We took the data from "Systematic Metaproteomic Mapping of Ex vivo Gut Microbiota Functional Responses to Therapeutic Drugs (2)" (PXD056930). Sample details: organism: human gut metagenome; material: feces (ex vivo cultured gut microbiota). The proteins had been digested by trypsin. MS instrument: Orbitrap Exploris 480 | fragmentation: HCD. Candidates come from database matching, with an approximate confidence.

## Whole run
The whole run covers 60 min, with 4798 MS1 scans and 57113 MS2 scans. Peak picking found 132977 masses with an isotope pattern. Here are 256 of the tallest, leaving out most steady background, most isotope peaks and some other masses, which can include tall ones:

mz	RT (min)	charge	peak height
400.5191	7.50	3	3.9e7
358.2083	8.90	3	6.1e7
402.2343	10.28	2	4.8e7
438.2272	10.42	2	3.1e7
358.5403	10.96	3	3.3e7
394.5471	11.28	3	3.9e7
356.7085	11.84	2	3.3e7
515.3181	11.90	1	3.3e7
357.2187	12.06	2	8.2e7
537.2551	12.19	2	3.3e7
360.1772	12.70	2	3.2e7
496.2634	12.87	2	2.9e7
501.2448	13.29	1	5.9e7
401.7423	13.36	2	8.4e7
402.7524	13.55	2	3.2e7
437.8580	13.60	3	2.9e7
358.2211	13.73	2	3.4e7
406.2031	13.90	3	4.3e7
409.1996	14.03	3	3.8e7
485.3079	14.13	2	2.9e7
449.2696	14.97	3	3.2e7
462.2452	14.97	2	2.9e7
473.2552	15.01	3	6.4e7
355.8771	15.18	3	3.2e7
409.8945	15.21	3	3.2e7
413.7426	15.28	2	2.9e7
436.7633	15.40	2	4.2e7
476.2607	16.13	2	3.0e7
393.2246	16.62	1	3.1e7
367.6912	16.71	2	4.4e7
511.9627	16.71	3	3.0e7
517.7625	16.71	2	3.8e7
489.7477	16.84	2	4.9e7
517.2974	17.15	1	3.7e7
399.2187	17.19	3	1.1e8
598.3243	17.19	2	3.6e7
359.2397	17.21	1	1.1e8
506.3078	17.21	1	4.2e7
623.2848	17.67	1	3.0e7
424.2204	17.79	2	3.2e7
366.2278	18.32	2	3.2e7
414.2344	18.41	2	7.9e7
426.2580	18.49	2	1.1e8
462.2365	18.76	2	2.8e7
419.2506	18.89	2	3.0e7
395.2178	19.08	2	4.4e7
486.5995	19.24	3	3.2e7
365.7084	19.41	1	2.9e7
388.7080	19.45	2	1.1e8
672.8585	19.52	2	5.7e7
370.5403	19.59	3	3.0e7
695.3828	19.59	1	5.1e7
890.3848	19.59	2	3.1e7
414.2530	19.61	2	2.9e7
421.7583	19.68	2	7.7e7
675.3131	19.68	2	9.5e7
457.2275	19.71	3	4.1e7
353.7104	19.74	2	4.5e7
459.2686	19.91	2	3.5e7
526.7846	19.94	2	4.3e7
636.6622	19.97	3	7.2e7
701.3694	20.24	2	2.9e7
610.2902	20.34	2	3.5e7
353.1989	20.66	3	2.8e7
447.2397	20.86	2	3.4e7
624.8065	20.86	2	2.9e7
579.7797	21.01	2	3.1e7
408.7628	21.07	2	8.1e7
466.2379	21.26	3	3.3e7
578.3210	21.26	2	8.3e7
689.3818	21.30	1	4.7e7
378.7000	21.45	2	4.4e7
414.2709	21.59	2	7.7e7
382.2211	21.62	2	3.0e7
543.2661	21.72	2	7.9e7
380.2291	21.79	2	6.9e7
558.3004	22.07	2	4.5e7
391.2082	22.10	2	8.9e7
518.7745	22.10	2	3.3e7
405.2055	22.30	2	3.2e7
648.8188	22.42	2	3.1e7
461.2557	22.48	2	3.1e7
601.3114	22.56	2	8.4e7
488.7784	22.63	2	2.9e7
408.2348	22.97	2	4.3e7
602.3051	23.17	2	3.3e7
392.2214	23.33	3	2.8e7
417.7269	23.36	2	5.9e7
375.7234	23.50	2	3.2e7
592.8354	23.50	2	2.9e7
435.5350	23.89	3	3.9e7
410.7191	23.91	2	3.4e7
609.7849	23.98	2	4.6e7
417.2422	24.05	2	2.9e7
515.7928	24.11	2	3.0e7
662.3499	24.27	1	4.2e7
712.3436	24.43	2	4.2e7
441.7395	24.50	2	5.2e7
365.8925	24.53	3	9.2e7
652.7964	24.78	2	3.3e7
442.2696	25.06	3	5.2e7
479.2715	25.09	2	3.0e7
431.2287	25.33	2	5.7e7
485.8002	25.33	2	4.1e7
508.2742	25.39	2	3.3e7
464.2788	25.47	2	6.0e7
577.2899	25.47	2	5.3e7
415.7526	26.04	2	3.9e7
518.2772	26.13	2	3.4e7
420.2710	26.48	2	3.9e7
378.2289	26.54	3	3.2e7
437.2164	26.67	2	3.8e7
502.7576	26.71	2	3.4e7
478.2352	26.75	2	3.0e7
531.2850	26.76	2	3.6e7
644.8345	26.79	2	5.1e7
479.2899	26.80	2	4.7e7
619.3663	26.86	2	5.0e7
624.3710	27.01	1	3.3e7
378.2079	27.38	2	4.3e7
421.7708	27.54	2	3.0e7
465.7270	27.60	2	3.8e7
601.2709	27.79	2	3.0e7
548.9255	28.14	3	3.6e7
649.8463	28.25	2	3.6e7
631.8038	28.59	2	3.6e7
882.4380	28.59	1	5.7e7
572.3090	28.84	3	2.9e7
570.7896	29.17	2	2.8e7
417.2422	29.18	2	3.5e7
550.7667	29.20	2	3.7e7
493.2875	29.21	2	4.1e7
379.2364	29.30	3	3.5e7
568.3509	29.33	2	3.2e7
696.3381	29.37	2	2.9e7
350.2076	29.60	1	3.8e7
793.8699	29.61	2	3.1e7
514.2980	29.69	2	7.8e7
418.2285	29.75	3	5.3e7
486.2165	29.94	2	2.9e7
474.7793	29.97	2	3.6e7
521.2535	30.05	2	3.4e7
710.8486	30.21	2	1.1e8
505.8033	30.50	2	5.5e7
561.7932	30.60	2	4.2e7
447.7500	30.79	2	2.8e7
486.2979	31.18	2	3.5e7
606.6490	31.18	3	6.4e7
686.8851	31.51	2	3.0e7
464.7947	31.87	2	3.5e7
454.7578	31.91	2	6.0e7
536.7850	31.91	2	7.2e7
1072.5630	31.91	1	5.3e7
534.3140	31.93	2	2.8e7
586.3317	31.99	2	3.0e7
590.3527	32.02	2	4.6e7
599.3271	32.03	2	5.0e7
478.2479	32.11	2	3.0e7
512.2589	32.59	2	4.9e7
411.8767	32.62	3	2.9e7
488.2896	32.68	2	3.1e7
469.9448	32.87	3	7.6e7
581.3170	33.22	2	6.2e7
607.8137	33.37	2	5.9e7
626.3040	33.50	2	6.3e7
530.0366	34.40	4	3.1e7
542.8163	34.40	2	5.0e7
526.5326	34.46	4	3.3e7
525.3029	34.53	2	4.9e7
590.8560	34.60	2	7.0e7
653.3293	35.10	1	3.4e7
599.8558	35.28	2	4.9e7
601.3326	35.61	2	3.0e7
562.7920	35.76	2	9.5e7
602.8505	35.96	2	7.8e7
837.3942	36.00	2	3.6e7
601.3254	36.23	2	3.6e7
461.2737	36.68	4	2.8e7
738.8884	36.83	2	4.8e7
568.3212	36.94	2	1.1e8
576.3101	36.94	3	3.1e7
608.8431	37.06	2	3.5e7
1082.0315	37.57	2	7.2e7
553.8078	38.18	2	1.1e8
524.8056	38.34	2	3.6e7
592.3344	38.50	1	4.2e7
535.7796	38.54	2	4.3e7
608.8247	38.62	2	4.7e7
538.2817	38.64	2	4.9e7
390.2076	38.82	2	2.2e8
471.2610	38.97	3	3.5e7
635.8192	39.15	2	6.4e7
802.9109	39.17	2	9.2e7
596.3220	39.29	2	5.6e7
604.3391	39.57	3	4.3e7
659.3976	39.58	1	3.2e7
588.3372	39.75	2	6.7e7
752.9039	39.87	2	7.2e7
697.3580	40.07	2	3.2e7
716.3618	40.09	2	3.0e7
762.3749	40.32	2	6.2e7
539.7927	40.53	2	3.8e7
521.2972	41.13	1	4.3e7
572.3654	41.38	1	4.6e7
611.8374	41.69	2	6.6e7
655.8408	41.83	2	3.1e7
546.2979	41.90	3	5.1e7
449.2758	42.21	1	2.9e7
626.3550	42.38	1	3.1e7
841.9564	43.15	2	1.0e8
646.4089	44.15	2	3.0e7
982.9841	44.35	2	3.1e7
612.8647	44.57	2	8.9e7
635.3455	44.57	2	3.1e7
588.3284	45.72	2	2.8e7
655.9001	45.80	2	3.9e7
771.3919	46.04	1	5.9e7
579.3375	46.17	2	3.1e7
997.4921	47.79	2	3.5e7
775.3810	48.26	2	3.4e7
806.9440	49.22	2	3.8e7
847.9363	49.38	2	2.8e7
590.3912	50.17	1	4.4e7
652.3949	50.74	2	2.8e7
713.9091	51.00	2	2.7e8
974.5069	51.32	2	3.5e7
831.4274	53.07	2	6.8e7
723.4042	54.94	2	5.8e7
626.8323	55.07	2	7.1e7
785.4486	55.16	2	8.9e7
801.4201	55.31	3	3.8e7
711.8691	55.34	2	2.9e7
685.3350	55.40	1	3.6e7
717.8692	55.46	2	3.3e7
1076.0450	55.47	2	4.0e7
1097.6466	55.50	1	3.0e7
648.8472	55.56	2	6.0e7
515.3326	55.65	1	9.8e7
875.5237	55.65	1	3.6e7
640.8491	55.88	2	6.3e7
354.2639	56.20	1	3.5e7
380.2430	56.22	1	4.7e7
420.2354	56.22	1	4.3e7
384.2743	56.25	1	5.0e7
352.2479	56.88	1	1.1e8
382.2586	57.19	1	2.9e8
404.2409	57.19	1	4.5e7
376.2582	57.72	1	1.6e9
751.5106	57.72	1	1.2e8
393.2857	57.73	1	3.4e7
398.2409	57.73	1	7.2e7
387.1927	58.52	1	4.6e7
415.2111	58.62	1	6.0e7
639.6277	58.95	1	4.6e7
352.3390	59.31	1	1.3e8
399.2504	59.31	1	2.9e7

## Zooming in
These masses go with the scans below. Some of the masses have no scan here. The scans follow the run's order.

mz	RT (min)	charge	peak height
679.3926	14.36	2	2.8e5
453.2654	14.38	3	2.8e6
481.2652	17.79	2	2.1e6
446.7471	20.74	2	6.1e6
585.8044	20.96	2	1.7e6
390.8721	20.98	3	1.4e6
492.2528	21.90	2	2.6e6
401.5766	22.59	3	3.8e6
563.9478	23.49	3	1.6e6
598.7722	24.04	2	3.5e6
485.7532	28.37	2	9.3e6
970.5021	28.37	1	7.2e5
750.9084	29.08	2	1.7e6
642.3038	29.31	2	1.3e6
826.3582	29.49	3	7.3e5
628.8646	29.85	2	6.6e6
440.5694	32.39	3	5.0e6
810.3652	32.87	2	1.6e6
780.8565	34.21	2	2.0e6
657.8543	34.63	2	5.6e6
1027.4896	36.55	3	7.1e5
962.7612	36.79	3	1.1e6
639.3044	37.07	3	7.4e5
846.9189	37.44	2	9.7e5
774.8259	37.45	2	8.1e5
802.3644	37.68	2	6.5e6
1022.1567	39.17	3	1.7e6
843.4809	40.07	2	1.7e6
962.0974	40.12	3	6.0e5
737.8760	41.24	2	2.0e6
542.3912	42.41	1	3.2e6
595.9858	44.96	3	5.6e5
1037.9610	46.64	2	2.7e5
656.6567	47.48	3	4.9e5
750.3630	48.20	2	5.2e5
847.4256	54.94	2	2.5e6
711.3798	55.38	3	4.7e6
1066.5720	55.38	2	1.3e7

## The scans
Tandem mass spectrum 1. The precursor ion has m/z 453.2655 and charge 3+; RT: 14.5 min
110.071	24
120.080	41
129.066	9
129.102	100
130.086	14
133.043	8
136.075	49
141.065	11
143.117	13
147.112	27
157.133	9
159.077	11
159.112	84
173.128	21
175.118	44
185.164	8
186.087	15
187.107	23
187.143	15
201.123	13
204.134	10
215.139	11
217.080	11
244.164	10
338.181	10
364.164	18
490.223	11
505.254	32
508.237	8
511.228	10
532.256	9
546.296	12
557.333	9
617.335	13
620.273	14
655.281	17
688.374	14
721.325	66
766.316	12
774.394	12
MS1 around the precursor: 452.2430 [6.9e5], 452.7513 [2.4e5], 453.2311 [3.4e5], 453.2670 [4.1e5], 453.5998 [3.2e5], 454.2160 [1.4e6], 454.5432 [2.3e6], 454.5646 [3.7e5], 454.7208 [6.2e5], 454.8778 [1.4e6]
Interpreted peaks: {"y1": 175.118, "y7": 688.374, "y6": 617.335, "y5": 546.296, "b5": 557.333}
Plausible peptides:
* KSEVILAAGGEKR, probability 90%

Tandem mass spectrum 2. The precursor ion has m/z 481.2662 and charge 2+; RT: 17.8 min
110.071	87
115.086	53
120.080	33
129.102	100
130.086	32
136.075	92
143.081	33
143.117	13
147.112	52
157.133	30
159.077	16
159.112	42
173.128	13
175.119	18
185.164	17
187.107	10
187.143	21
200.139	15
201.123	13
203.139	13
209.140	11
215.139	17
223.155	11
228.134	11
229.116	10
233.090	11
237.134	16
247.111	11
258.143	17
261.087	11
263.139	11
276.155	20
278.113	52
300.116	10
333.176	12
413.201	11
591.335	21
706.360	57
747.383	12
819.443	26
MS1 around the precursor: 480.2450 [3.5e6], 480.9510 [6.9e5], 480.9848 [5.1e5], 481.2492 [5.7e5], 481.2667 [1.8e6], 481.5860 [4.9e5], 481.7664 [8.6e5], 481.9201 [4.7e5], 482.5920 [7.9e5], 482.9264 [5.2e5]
Interpreted peaks: {"y1-H2O": 129.102, "y6": 706.360, "a2": 115.086, "y1": 147.112, "b2": 143.081, "y1-NH3": 130.086, "y7": 819.443, "y5": 591.335, "y2": 276.155, "y2-H2O": 258.143, "y4-NH3++": 237.134}
Plausible peptides:
* AAIDTTIEK, probability 99%

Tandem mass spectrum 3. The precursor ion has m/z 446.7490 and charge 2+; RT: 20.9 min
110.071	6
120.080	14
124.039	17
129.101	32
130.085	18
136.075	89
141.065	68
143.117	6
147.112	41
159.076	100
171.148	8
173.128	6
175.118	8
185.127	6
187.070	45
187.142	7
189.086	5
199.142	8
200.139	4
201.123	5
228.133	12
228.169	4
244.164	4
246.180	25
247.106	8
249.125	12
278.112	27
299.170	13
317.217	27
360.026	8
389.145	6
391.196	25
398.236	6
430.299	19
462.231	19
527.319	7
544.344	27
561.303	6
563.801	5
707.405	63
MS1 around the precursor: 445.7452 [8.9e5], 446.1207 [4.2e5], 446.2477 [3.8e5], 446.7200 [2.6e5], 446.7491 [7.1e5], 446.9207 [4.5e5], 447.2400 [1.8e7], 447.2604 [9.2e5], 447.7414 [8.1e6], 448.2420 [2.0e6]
Interpreted peaks: -
Plausible peptides: none found

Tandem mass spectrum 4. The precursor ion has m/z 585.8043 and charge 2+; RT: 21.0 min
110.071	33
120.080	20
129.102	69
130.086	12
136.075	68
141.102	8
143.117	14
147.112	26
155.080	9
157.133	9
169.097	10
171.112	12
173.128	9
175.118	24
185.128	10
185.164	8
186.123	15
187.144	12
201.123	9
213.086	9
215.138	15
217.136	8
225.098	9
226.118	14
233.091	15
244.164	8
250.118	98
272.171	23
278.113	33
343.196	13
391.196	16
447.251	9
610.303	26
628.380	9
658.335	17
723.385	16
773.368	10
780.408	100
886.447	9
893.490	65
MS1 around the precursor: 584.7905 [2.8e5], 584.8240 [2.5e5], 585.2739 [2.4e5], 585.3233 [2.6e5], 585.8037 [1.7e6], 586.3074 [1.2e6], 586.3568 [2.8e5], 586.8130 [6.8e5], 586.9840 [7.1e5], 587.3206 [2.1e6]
Interpreted peaks: {"y7": 780.408, "a2": 250.118, "imm(Y)": 136.075, "y8": 893.490, "b2": 278.113, "imm(H)": 110.071, "y5": 610.303, "y1": 175.118, "y2": 272.171, "y6": 723.385, "b3": 391.196, "LG-CO internal": 143.117, "LG internal": 171.112, "LS-CO internal": 173.128, "y8++": 447.251, "LS internal": 201.123}
Plausible peptides:
* NYLGLSNHPR, probability 99%

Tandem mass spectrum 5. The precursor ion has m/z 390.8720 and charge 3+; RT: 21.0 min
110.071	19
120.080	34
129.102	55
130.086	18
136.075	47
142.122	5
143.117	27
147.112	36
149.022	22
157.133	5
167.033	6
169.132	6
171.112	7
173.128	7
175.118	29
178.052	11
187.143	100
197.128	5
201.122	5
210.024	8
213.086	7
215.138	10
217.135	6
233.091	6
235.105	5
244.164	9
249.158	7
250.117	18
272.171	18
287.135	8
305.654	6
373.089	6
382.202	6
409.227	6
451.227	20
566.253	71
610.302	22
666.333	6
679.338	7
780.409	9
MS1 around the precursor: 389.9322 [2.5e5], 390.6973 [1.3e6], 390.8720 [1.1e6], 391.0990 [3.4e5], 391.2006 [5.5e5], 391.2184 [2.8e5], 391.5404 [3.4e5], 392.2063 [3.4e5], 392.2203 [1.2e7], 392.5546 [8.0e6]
The same neutral mass as scan 4, at another charge and at about the same time. The peaks in common include scan 4's y1, y2, y5 and y7.
Interpreted peaks: {"imm(Y)": 136.075, "y1": 175.118, "y5": 610.302, "imm(H)": 110.071, "a2": 250.117, "y2": 272.171, "y7": 780.409, "y5++": 305.654, "y3": 409.227}
Plausible peptides:
* NYLGLSNHPR, probability 99%

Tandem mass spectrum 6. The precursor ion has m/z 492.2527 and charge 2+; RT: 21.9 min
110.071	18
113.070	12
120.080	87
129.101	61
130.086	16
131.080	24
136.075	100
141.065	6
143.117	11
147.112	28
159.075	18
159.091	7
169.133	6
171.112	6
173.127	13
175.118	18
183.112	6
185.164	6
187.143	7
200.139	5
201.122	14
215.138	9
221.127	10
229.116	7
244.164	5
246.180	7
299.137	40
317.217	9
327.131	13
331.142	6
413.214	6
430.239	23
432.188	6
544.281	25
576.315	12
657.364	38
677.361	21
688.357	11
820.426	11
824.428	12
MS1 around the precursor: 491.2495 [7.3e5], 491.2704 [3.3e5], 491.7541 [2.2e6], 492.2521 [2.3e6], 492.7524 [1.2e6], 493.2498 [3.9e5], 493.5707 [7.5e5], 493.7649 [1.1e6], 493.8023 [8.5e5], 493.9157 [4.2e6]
Interpreted peaks: {"imm(Y)": 136.075, "a2": 299.137, "y6": 657.364, "y5": 544.281, "y4": 430.239, "y1": 175.118, "b2": 327.131, "y7": 820.426, "y4-NH3": 413.214}
Plausible peptides:
* YYINPTGR, probability 95%

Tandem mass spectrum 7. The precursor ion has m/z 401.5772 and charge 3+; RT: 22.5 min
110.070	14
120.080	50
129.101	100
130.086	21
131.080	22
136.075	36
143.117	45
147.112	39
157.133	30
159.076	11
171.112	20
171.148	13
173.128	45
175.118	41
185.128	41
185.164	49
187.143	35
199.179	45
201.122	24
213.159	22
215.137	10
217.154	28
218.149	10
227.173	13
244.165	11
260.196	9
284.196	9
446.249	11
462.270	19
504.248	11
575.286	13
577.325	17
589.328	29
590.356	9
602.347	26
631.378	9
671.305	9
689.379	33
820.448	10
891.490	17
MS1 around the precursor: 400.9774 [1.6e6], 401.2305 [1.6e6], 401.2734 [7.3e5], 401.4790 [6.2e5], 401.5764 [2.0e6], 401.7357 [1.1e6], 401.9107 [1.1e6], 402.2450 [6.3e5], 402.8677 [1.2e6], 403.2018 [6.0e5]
Interpreted peaks: {"y1-H2O": 129.101, "imm(F)": 120.080, "a2": 185.164, "y1": 147.112, "y2-NH3": 201.122, "b2": 213.159, "y1-NH3": 130.086, "y4": 462.270, "y8": 891.490, "y8++": 446.249, "y2": 218.149, "y7": 820.448, "LVA internal": 284.196}
Plausible peptides:
* VLVATEKPFAK, probability 99%

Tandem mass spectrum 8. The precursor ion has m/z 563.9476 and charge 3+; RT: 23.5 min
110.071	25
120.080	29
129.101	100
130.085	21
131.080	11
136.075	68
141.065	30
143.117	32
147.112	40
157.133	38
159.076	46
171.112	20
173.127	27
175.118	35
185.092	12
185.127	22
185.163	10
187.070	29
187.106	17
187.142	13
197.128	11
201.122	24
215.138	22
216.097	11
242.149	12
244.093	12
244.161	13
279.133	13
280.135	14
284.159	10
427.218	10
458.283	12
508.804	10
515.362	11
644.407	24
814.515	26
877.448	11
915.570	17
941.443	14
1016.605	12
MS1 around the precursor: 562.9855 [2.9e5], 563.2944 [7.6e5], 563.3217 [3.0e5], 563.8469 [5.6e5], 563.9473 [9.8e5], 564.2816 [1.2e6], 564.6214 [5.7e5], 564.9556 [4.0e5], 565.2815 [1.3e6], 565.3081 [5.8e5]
Interpreted peaks: {"a2": 159.076, "y1": 175.118, "b2": 187.070, "y7": 814.515, "y5": 644.407, "y8++": 458.283, "y9": 1016.605, "y4": 515.362, "y9++": 508.804}
Plausible peptides:
* GENEDETTGIEIVKR, probability 99%

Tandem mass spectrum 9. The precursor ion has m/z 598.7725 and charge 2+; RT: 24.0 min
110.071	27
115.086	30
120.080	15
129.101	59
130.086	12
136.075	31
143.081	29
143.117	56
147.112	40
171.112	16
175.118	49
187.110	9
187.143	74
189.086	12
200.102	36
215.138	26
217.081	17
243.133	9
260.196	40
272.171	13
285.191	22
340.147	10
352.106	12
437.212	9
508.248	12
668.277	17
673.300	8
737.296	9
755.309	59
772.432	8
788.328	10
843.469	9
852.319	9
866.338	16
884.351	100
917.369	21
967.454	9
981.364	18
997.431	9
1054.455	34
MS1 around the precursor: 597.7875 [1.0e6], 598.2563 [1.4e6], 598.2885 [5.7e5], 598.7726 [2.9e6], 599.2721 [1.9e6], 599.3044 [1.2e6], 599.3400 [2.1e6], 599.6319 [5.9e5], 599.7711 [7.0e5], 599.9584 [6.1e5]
Interpreted peaks: {"y7": 884.351, "y6": 755.309, "GI-CO internal": 143.117, "y1": 175.118, "b3": 200.102, "y9": 1054.455, "a2": 115.086, "b2": 143.081, "IE-CO internal": 215.138, "y5": 668.277, "ES internal": 217.081, "y7-H2O": 866.338, "GI internal": 171.112, "imm(F)": 120.080, "y4": 508.248, "ES-CO internal": 189.086, "y3": 437.212, "IE internal": 243.133, "y8": 997.431, "y6-H2O": 737.296}
Plausible peptides:
* AAGIESC[Carbamidomethyl]AFDR, probability 99%

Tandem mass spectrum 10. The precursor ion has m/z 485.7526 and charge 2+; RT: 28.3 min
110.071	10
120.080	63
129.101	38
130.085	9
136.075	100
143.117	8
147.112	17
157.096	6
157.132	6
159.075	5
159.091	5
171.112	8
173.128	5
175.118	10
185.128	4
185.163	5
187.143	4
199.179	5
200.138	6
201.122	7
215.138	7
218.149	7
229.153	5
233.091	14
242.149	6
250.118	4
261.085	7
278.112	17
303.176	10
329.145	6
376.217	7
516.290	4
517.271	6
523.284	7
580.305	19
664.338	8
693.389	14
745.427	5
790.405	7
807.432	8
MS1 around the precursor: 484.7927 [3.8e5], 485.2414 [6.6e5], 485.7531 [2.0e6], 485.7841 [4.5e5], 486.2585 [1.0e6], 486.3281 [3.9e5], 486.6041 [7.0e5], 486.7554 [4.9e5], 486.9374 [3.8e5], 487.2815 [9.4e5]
Interpreted peaks: {"imm(Y)": 136.075, "imm(F)": 120.080, "y1-H2O": 129.101, "y6": 580.305, "b2": 278.112, "y1": 147.112, "y7": 693.389, "y1-NH3": 130.085, "y8": 807.432, "LG-CO internal": 143.117, "LG internal": 171.112, "b2-NH3": 261.085, "y8-NH3": 790.405, "y2-NH3": 201.122, "y5": 523.284, "y2": 218.149, "y4": 376.217, "y2-H2O": 200.138, "GT internal": 159.075, "a2": 250.118}
Plausible peptides:
* YNLGFGTAK, probability 99%

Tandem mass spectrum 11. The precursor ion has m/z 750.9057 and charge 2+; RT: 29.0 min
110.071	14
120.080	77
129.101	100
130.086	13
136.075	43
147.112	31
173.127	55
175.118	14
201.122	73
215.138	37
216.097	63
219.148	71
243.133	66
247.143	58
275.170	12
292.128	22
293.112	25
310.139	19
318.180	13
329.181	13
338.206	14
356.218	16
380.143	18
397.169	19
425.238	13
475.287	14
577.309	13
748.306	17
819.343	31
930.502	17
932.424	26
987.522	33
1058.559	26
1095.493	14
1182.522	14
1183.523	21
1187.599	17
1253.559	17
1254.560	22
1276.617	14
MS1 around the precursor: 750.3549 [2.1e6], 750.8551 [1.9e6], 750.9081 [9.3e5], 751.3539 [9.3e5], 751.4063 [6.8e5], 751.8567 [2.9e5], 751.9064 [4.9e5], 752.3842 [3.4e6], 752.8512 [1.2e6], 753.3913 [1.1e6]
Interpreted peaks: {"y1-H2O": 129.101, "b2": 201.122, "a2": 173.127, "y9": 987.522, "y1": 147.112, "y10": 1058.559, "y11": 1187.599, "y8": 930.502, "y4": 475.287, "VTQ internal": 329.181, "b4-H2O": 425.238, "y1-NH3": 130.086}
Plausible peptides:
* TVIEAGPC[Carbamidomethyl]VVTQVK, probability 99%

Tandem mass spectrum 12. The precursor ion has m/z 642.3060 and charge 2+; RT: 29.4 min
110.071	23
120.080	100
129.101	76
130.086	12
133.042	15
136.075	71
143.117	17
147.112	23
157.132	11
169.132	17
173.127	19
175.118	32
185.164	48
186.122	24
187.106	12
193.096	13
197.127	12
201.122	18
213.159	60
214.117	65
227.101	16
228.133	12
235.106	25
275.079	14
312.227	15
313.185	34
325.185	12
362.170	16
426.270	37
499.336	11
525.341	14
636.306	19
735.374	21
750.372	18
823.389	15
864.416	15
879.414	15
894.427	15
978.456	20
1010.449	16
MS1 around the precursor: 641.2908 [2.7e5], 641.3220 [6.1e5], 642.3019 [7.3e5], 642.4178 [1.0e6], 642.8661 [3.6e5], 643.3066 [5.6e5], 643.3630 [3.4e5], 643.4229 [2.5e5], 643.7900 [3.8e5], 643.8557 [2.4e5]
Interpreted peaks: {"imm(F)": 120.080, "y1": 175.118, "y6": 735.374, "y8": 978.456, "y5": 636.306, "y7": 864.416}
Plausible peptides:
* GTFNEVQEGFR, probability 90%

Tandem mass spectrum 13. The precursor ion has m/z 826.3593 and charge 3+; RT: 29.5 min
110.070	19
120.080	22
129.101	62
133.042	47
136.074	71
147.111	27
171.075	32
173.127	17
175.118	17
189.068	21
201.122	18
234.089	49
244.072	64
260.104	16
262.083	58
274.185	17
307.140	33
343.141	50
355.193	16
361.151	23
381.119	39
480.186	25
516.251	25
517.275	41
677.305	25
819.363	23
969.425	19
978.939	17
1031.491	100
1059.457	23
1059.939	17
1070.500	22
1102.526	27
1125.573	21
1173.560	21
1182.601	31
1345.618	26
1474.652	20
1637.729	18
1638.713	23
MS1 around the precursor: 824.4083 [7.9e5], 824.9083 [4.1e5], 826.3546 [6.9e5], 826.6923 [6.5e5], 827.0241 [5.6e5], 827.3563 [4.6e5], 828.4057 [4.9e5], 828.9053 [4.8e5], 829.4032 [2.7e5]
Interpreted peaks: {"y8": 1031.491, "imm(Y)": 136.074, "b2-H2O": 244.072, "y1-H2O": 129.101, "b2": 262.083, "b3-H2O": 343.141, "a2": 234.089, "a1": 133.042, "y4": 517.275, "C[Carbamidomethyl]GY internal": 381.119, "y2": 307.140, "y9": 1102.526, "y1": 147.111, "y12": 1345.618, "y5": 677.305, "y8++": 516.251, "VC[Carbamidomethyl]GY internal": 480.186, "b3": 361.151, "y14++": 819.363, "y10": 1173.560, "y13": 1474.652, "TV internal": 201.122, "y17++": 978.939, "TV-CO internal": 173.127, "VC[Carbamidomethyl] internal": 260.104, "PEK internal": 355.193}
Plausible peptides:
* C[Carbamidomethyl]TVC[Carbamidomethyl]GYVYEGDAAPEKC[Carbamidomethyl]PLC[Carbamidomethyl]K, probability 99%

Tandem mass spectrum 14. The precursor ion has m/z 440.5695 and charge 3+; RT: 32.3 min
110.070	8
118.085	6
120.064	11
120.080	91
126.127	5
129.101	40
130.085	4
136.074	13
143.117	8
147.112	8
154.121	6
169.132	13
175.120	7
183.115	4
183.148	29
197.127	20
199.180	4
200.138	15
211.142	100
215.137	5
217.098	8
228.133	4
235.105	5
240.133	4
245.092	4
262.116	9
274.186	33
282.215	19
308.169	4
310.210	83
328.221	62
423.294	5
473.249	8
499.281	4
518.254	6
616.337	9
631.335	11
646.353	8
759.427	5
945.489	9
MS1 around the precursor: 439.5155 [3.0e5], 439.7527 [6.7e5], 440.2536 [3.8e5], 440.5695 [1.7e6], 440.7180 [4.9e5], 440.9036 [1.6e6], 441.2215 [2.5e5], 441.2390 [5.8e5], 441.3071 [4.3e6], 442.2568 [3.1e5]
Interpreted peaks: {"imm(F)": 120.080, "y2": 274.186, "y5": 631.335, "b2": 262.116, "y8": 945.489, "y8++": 473.249, "y1": 175.120, "y4": 518.254, "y6": 759.427, "b2-NH3": 245.092}
Plausible peptides:
* FNIGEKLEDVR, probability 99%

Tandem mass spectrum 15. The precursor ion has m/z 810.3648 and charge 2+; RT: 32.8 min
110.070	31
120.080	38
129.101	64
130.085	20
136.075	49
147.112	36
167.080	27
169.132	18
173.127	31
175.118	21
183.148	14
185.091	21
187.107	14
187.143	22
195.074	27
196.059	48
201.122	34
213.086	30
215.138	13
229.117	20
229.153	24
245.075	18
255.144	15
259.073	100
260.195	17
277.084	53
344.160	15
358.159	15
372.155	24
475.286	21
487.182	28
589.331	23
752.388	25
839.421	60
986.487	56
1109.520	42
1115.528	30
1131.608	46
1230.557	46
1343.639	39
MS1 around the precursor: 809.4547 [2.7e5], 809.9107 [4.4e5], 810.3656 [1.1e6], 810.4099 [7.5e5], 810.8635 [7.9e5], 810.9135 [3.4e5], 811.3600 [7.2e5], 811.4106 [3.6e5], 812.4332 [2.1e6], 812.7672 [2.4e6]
Interpreted peaks: {"b2-H2O": 259.073, "y1-H2O": 129.101, "y7": 839.421, "y8": 986.487, "b2": 277.084, "imm(Y)": 136.075, "y10": 1230.557, "y11": 1343.639, "imm(F)": 120.080, "y1": 147.112, "LD-CO internal": 201.122, "b2-CH4SO": 213.086, "y9": 1115.528, "b4-H2O": 487.182, "y6": 752.388, "b3-H2O": 372.155, "y5": 589.331, "y4": 475.286, "LD internal": 229.117, "y1-NH3": 130.085, "DE internal": 245.075, "y2": 260.195, "LDE internal": 358.159}
Plausible peptides:
* EM[Oxidation]LDEFSYNSQLK, probability 99%

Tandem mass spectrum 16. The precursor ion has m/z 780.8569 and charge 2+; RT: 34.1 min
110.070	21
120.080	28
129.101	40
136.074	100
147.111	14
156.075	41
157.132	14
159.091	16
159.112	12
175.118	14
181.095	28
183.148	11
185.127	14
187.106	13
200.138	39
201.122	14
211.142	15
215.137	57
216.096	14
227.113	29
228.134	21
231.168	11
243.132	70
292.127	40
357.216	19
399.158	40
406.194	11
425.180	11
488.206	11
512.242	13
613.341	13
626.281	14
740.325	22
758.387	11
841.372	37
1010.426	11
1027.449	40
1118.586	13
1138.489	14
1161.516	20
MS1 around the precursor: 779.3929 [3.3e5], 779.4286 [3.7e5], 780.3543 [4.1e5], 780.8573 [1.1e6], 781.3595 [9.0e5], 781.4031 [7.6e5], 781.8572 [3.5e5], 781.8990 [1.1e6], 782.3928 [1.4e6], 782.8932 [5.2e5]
Interpreted peaks: {"imm(Y)": 136.074, "b2": 243.132, "a2": 215.137, "y1": 156.075, "YQ internal": 292.127, "y4": 399.158, "y9": 1027.449, "NI-CO internal": 200.138, "y8": 841.372, "y2": 227.113, "y7": 740.325, "NI internal": 228.134, "imm(H)": 110.070, "imm(W)": 159.091, "y10-NH3": 1138.489, "y6": 626.281, "TN internal": 216.096, "y5": 512.242, "b3": 406.194, "y9-NH3": 1010.426}
Plausible peptides:
* LEYQWTNNIGDAH, probability 99%

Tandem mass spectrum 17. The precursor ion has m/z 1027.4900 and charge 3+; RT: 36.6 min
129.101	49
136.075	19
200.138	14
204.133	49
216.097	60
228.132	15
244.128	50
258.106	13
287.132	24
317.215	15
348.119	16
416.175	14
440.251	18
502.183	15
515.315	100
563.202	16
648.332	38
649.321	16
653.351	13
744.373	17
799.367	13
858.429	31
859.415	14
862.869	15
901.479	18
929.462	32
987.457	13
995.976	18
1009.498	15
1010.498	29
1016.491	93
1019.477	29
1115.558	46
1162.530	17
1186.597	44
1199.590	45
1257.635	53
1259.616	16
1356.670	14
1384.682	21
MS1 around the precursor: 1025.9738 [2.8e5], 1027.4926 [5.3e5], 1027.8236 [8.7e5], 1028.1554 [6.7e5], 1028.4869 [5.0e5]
Interpreted peaks: {"y5": 515.315, "y10": 1016.491, "b2": 216.097, "y13": 1257.635, "DK internal": 244.128, "y1-H2O": 129.101, "y2": 204.133, "y11": 1115.558, "y12": 1186.597, "y9": 929.462, "y8": 858.429, "b3": 287.132, "imm(Y)": 136.075, "AEM[Oxidation] internal": 348.119, "y24++": 1259.616, "QV internal": 228.132, "y3": 317.215, "b15++": 862.869, "QV-CO internal": 200.138, "b4": 416.175, "EQ internal": 258.106}
Plausible peptides:
* SQAEM[Oxidation]VGDNYDKIEQVAAVSANNDPTIGK, probability 99%

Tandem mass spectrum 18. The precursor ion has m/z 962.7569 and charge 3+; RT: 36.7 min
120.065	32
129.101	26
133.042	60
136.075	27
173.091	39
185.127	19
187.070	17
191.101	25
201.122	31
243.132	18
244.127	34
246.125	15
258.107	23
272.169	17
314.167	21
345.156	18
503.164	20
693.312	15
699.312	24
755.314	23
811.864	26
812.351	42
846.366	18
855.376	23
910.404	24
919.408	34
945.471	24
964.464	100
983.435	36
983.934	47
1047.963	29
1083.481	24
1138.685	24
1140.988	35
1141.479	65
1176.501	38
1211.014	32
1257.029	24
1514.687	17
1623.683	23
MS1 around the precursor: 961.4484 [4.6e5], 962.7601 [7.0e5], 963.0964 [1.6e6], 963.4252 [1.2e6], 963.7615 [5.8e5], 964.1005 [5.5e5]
Interpreted peaks: {"imm(C(cam))": 133.042, "b17++ isotope": 983.934, "y2-H2O": 173.091, "b21++": 1176.501, "b17++": 983.435, "b20++": 1140.988, "b16++": 919.408, "y3-H2O": 244.127, "y1": 120.065, "b18++": 1047.963, "b14++": 811.864, "y2": 191.101, "b16-H2O++": 910.404, "b19++": 1083.481, "b15++": 855.376, "ADA internal": 258.107, "b13++": 755.314, "b5": 503.164, "b15-H2O++": 846.366, "AC[Carbamidomethyl]L internal": 345.156}
Plausible peptides:
* DSEGNPTMKPHWEISQQEADAC[Carbamidomethyl]LAAT, probability 90%

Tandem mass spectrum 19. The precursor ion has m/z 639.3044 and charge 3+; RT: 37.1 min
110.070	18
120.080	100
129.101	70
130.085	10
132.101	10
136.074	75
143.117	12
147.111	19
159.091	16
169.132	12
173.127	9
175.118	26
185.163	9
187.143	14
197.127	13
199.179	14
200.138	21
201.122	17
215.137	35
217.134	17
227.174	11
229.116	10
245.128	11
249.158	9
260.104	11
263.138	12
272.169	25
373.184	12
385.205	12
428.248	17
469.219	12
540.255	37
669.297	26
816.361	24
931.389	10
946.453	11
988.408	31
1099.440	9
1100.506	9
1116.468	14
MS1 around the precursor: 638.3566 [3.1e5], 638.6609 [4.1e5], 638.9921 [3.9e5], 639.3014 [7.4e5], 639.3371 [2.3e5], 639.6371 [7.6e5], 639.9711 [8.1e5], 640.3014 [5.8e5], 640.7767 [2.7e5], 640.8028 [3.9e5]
Interpreted peaks: {"imm(F)": 120.080, "imm(Y)": 136.074, "y4": 540.255, "y8": 988.408, "y5": 669.297, "y1": 175.118, "y6": 816.361, "b2": 200.138, "b4": 428.248, "VE-CO internal": 201.122, "PF-CO internal": 217.134, "y9": 1116.468, "y3": 469.219, "PFQ internal": 373.184, "PF internal": 245.128, "VE internal": 229.116, "y7": 931.389, "y9-NH3": 1099.440}
Plausible peptides:
* AKVEPFQQGDFEAMYR, probability 99%

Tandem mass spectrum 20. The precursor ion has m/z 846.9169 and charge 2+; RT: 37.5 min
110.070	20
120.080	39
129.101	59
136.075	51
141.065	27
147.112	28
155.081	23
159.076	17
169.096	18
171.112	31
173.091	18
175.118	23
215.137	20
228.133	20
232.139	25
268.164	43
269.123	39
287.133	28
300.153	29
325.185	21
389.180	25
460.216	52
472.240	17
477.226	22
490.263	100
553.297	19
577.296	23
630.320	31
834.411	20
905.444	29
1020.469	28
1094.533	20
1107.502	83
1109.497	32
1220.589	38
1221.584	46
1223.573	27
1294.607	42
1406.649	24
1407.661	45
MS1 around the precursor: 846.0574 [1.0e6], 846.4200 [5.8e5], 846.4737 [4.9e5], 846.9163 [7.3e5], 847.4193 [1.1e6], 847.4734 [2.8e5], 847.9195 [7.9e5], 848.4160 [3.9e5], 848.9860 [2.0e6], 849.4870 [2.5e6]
Interpreted peaks: {"y10": 1107.502, "y11 isotope": 1221.584, "y13 isotope": 1407.661, "b3-H2O": 268.164, "y11": 1220.589, "LGE internal": 300.153, "y8": 905.444, "y9": 1020.469, "y2": 232.139, "y13": 1406.649, "b2-H2O": 155.081, "y1": 175.118, "b4-H2O": 325.185, "y7": 834.411, "b2": 173.091, "b5": 472.240}
Plausible peptides:
* ATLGEISDAC[Carbamidomethyl]ETIVGR at M+1, probability 99%

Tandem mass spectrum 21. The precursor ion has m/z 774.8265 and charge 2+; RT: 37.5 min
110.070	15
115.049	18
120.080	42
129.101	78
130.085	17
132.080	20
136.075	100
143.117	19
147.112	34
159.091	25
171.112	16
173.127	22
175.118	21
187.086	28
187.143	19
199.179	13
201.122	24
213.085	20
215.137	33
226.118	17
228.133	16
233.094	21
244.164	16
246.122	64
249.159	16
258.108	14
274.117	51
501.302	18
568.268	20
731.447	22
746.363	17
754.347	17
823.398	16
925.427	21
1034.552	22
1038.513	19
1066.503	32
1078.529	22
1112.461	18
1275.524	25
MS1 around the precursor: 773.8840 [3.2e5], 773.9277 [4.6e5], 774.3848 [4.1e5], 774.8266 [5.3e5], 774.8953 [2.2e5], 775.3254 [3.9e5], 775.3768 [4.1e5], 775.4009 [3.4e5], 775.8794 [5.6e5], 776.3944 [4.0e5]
Interpreted peaks: {"imm(Y)": 136.075, "y1-H2O": 129.101, "a2": 246.122, "b2": 274.117, "y1": 147.112, "imm(W)": 159.091, "y10": 1275.524, "y5": 568.268, "y9": 1112.461, "y1-NH3": 130.085, "y6": 754.347}
Plausible peptides:
* SWYDNEWGYSNK, probability 85%

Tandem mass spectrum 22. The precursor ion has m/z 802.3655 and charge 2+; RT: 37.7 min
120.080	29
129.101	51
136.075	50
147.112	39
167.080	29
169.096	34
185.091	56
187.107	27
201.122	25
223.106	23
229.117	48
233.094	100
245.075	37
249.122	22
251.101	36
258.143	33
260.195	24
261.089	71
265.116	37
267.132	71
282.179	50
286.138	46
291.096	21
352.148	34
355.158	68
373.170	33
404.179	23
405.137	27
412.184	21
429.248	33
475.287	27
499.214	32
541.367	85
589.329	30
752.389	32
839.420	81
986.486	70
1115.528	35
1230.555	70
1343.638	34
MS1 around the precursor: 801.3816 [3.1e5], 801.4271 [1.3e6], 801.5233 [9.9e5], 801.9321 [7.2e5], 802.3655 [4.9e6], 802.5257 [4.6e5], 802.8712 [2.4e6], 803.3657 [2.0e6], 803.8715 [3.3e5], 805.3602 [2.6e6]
Compared with scan 15, this peptide measures about 16.00 Da lighter. Recurring here: that scan's y4, y5, y6, y7, y8, y9, y10 and y11. Moved by the same mass: scan 15's b2 to 261.089.
Interpreted peaks: {"a2": 233.094, "y7": 839.420, "b2": 261.089, "y10": 1230.555, "y8": 986.486, "y1-H2O": 129.101, "imm(Y)": 136.075, "LD internal": 229.117, "y1": 147.112, "DE internal": 245.075, "SY internal": 251.101, "y9": 1115.528, "y11": 1343.638, "y6": 752.389, "y5": 589.329, "imm(F)": 120.080, "y4": 475.287, "LD-CO internal": 201.122, "y2": 260.195, "SY-CO internal": 223.106}
Plausible peptides:
* EMLDEFSYNSQLK, probability 99%

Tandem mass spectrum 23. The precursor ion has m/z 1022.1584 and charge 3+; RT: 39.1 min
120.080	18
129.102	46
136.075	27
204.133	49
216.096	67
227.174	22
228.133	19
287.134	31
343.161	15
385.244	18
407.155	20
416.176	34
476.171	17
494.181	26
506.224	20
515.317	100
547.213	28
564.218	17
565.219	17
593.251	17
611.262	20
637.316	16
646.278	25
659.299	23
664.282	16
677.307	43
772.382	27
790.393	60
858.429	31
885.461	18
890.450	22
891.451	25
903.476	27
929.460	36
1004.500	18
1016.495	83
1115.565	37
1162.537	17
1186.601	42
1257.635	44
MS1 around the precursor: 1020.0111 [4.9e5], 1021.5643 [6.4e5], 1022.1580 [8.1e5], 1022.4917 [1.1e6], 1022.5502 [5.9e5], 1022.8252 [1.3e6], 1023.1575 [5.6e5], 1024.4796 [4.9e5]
Relative to scan 17, this peptide measures about 15.99 Da lighter. Recurring here: that scan's y2, y5, y8, y9, y10, y11, y12 and y13.
Interpreted peaks: {"y5": 515.317, "y10": 1016.495, "b2": 216.096, "y2": 204.133, "y1-H2O": 129.102, "y13": 1257.635, "y12": 1186.601, "y11": 1115.565, "y9": 929.460, "b4": 416.176, "b3": 287.134, "y8": 858.429, "b5": 547.213, "imm(Y)": 136.075, "b6": 646.278, "QV internal": 228.133}
Plausible peptides:
* SQAEMVGDNYDKIEQVAAVSANNDPTIGK, probability 90%

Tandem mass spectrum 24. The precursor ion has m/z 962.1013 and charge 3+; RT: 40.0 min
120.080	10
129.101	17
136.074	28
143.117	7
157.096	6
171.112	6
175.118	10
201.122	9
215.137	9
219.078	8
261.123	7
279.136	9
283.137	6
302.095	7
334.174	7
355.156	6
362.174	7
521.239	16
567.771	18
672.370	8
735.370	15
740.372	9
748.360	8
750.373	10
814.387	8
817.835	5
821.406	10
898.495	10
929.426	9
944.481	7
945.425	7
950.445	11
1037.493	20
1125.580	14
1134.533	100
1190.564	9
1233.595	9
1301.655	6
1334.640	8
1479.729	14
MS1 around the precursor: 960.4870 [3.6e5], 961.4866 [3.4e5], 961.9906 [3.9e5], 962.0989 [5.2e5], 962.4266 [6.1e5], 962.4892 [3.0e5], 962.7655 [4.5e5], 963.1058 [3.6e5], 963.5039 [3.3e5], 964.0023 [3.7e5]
Interpreted peaks: {"y10": 1134.533, "imm(Y)": 136.074, "y9": 1037.493, "y10++": 567.771, "a2": 129.101, "y8": 950.445, "y1": 175.118, "imm(F)": 120.080, "y7": 821.406, "y6": 750.373, "TV internal": 201.122, "y11": 1233.595, "b9": 929.426, "y12": 1334.640, "b8": 814.387, "b2": 157.096}
Plausible peptides:
* VGGKEDDLDGGNGN[Deamidated]GYTVPSEAAEFVER at M+1, probability 45%
* VGGKEDDLDGGN[Deamidated]GNGYTVPSEAAEFVER at M+1, probability 40%

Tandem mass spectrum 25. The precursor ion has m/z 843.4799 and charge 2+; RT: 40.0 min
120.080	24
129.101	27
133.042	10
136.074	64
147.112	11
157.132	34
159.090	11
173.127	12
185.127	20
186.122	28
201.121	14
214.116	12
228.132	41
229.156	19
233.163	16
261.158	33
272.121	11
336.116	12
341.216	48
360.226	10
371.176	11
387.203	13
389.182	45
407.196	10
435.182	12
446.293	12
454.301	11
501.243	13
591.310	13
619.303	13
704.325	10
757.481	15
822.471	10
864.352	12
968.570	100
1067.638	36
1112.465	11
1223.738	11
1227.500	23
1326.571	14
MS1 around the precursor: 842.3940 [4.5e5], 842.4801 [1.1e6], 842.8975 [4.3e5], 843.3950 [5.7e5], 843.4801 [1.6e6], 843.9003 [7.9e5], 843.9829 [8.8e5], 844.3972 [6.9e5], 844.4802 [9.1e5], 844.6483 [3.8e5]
Interpreted peaks: {"y9": 968.570, "imm(Y)": 136.074, "y10": 1067.638, "a2": 157.132, "y1-H2O": 129.101, "b2": 185.127, "y2-NH3": 229.156, "y7": 757.481, "b6": 619.303, "a6": 591.310, "YDGV internal": 435.182, "YDG internal": 336.116, "y4": 446.293, "DGV internal": 272.121, "y1": 147.112}
Plausible peptides:
* AIYDGVVPNPTITVVK, probability 90%

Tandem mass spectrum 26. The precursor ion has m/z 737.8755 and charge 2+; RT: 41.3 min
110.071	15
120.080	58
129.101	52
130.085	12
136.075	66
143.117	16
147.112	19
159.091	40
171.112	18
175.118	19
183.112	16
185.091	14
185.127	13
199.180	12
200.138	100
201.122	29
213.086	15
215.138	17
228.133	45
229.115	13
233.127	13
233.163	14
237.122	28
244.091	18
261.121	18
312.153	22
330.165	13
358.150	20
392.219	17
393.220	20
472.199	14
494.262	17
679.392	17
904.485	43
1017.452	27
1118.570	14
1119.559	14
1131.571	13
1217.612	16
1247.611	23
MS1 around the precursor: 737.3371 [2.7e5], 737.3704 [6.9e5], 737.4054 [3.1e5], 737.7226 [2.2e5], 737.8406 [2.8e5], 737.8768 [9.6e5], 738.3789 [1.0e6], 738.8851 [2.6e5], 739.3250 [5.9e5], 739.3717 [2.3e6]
Interpreted peaks: {"a2": 200.138, "imm(F)": 120.080, "y1-H2O": 129.101, "b2": 228.133, "y8": 904.485, "y11": 1247.611, "DVP internal": 312.153, "y1": 147.112, "y4": 494.262, "y10": 1118.570, "b4": 472.199, "y3-NH3": 330.165, "y1-NH3": 130.085}
Plausible peptides:
* NIEDVPDVVFAEK, probability 99%

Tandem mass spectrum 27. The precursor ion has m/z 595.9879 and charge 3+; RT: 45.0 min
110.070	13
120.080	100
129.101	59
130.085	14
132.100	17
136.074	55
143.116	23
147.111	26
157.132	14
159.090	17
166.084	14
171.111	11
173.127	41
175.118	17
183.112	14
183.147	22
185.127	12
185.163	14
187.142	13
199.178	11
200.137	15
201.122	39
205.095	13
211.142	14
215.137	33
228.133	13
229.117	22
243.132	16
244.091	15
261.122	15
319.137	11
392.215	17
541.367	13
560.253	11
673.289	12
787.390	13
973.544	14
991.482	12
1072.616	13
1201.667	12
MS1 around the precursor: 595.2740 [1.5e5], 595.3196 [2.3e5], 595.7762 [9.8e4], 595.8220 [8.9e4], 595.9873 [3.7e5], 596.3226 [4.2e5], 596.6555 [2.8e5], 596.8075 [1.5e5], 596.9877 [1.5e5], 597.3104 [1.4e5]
Interpreted peaks: {"y1-H2O": 129.101, "a2": 201.122, "y1": 147.111, "b2": 229.117, "y1-NH3": 130.085, "y8": 973.544, "y9": 1072.616, "y10": 1201.667}
Plausible peptides:
* LDNELEVEDLKELVK, probability 90%

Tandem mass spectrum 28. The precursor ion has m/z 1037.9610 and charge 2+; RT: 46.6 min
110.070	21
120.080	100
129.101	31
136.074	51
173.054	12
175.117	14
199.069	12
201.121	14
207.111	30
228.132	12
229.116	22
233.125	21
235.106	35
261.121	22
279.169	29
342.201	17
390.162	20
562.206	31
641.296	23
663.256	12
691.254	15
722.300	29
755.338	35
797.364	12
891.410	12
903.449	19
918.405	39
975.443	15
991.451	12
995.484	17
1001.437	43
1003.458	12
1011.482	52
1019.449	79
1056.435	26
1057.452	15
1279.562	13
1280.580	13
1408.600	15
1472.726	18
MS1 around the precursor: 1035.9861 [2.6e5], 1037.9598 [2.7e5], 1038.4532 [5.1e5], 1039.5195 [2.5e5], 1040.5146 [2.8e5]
Interpreted peaks: {"imm(F)": 120.080, "b8": 1019.449, "imm(Y)": 136.074, "b8-H2O": 1001.437, "b7": 918.405, "b6": 755.338, "a2": 235.106, "PYEGD internal": 562.206, "y2": 279.169, "y9": 1056.435, "b5": 641.296, "PY internal": 261.121, "imm(H)": 110.070, "PY-CO internal": 233.125, "PYE internal": 390.162, "b11": 1408.600, "PYEGDE internal": 691.254, "b10": 1279.562, "GD internal": 173.054, "a8": 991.451}
Plausible peptides:
* DFIQHNYTPYEGDESFL, probability 90%

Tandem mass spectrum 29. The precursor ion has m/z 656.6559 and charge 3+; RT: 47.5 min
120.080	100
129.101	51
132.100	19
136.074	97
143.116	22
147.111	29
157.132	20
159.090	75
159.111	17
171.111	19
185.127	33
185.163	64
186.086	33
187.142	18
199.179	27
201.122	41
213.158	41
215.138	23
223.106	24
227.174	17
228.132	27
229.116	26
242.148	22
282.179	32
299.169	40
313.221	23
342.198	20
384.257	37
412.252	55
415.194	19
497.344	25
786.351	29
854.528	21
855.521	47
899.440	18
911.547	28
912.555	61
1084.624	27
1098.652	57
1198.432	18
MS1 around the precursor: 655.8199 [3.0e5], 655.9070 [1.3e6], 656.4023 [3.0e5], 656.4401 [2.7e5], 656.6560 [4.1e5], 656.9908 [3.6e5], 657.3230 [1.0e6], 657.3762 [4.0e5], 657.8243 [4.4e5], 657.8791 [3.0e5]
Interpreted peaks: {"imm(Y)": 136.074, "y1-H2O": 129.101, "y1": 147.111, "b10": 1198.432, "y3++": 159.111}
Plausible peptides:
* KDIDC[Carbamidomethyl]C[Carbamidomethyl]YAGDIAAVVGLK, probability 60%

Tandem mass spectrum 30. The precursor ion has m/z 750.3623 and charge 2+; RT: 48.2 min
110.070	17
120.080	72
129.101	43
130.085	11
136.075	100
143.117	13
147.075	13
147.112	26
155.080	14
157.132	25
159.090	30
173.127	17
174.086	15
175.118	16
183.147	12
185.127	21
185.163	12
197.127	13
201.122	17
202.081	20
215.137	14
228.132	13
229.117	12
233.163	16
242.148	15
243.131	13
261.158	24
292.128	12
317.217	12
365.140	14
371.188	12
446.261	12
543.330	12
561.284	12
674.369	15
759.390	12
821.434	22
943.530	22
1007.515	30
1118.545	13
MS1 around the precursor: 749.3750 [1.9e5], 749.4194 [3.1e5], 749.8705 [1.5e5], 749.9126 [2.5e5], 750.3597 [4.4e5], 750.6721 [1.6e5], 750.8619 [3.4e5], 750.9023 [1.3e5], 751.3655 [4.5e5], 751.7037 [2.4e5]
Interpreted peaks: {"imm(Y)": 136.075, "imm(F)": 120.080, "y1-H2O": 129.101, "imm(W)": 159.090, "y8": 1007.515, "y1": 147.112, "FL internal": 261.158, "y7": 821.434, "b2": 202.081, "LD-CO internal": 201.122, "FL-CO internal": 233.163, "a2": 174.086, "y6": 674.369, "b3": 365.140, "y9-NH3": 1118.545, "y4": 446.261, "y3": 317.217, "LD internal": 229.117, "YQ internal": 292.128, "y5": 561.284, "y1-NH3": 130.085}
Plausible peptides:
* NSYQWFLDEGLK, probability 99%

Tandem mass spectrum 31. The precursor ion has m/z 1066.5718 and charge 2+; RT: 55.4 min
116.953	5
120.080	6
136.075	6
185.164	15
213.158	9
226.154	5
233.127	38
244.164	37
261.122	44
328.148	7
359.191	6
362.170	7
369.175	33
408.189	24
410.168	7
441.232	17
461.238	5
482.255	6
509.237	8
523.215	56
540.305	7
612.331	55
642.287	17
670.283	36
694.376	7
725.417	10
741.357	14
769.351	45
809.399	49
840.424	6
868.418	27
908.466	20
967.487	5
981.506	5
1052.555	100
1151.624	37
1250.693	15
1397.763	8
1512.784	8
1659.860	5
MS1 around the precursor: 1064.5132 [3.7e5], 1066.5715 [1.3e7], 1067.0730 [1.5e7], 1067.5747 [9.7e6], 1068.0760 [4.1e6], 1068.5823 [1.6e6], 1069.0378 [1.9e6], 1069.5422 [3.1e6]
Interpreted peaks: {"y10": 1052.555, "PYFD internal": 523.215, "y6": 612.331, "PYFDFV internal": 769.351, "PY internal": 261.122, "PY-CO internal": 233.127, "y2": 244.164, "y11": 1151.624, "PYFDF internal": 670.283, "PGVD internal": 369.175, "PYF internal": 408.189, "y4-NH3": 441.232, "a2": 185.164, "y12": 1250.693, "y7": 725.417, "b2": 213.158, "FDFV internal": 509.237, "y14": 1512.784, "y13": 1397.763, "PTE internal": 328.148, "DFV internal": 362.170, "FDF internal": 410.168, "imm(F)": 120.080, "imm(Y)": 136.075, "y3": 359.191, "y2-H2O": 226.154, "DFVV internal": 461.238, "y15": 1659.860, "b8": 981.506}
Plausible peptides:
* VIPYFDFVVPTELPGVDPK, probability 99%

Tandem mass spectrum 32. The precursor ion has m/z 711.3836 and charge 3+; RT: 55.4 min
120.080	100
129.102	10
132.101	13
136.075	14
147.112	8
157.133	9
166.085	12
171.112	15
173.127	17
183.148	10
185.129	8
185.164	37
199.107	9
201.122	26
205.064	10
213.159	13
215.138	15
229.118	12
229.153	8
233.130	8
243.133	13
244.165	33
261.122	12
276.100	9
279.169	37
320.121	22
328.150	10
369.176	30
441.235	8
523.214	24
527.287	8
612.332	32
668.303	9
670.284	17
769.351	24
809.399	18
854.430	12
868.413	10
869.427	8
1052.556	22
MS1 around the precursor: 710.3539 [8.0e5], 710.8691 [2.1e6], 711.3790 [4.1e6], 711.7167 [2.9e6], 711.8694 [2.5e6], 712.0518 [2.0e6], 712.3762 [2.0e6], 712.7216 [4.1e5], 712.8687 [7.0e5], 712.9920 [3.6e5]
The same neutral mass as scan 31, at another charge and at about the same time. The peaks in common include that scan's b2, y2, y6 and y10.
Interpreted peaks: {"imm(F)": 120.080, "a2": 185.164, "y2": 244.165, "y6": 612.332, "PGVD internal": 369.176, "PYFDFV internal": 769.351, "PYFD internal": 523.214, "y10": 1052.556, "PYFDF internal": 670.284, "imm(Y)": 136.075, "b2": 213.159, "y1-H2O": 129.102, "PTE internal": 328.150, "y4-NH3": 441.235, "y1": 147.112}
Plausible peptides:
* VIPYFDFVVPTELPGVDPK, probability 90%

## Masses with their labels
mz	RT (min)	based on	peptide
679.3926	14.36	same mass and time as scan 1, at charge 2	KSEVILAAGGEKR
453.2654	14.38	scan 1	KSEVILAAGGEKR
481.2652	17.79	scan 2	AAIDTTIEK
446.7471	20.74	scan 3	unknown
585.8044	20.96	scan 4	NYLGLSNHPR
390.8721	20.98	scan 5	NYLGLSNHPR
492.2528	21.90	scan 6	YYINPTGR
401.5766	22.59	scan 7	VLVATEKPFAK
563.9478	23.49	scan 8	GENEDETTGIEIVKR
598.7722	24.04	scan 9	AAGIESC[Carbamidomethyl]AFDR
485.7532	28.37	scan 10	YNLGFGTAK
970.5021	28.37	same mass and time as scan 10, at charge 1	YNLGFGTAK
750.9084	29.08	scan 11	TVIEAGPC[Carbamidomethyl]VVTQVK
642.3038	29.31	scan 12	GTFNEVQEGFR
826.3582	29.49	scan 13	C[Carbamidomethyl]TVC[Carbamidomethyl]GYVYEGDAAPEKC[Carbamidomethyl]PLC[Carbamidomethyl]K
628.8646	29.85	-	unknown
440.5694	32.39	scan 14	FNIGEKLEDVR
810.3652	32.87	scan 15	EM[Oxidation]LDEFSYNSQLK
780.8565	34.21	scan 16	LEYQWTNNIGDAH
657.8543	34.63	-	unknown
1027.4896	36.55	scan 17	SQAEM[Oxidation]VGDNYDKIEQVAAVSANNDPTIGK
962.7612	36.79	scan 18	DSEGNPTMKPHWEISQQEADAC[Carbamidomethyl]LAAT
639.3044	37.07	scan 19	AKVEPFQQGDFEAMYR
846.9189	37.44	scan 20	ATLGEISDAC[Carbamidomethyl]ETIVGR at M+1
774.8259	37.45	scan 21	SWYDNEWGYSNK
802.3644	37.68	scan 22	EMLDEFSYNSQLK
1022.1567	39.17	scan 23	SQAEMVGDNYDKIEQVAAVSANNDPTIGK
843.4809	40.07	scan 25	AIYDGVVPNPTITVVK
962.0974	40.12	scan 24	VGGKEDDLDGGNGN[Deamidated]GYTVPSEAAEFVER at M+1 (uncertain)
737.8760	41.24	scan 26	NIEDVPDVVFAEK
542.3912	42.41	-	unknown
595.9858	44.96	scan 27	LDNELEVEDLKELVK
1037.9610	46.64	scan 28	DFIQHNYTPYEGDESFL
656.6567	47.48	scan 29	KDIDC[Carbamidomethyl]C[Carbamidomethyl]YAGDIAAVVGLK (uncertain)
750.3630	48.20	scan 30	NSYQWFLDEGLK
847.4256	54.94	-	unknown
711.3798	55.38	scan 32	VIPYFDFVVPTELPGVDPK
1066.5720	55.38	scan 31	VIPYFDFVVPTELPGVDPK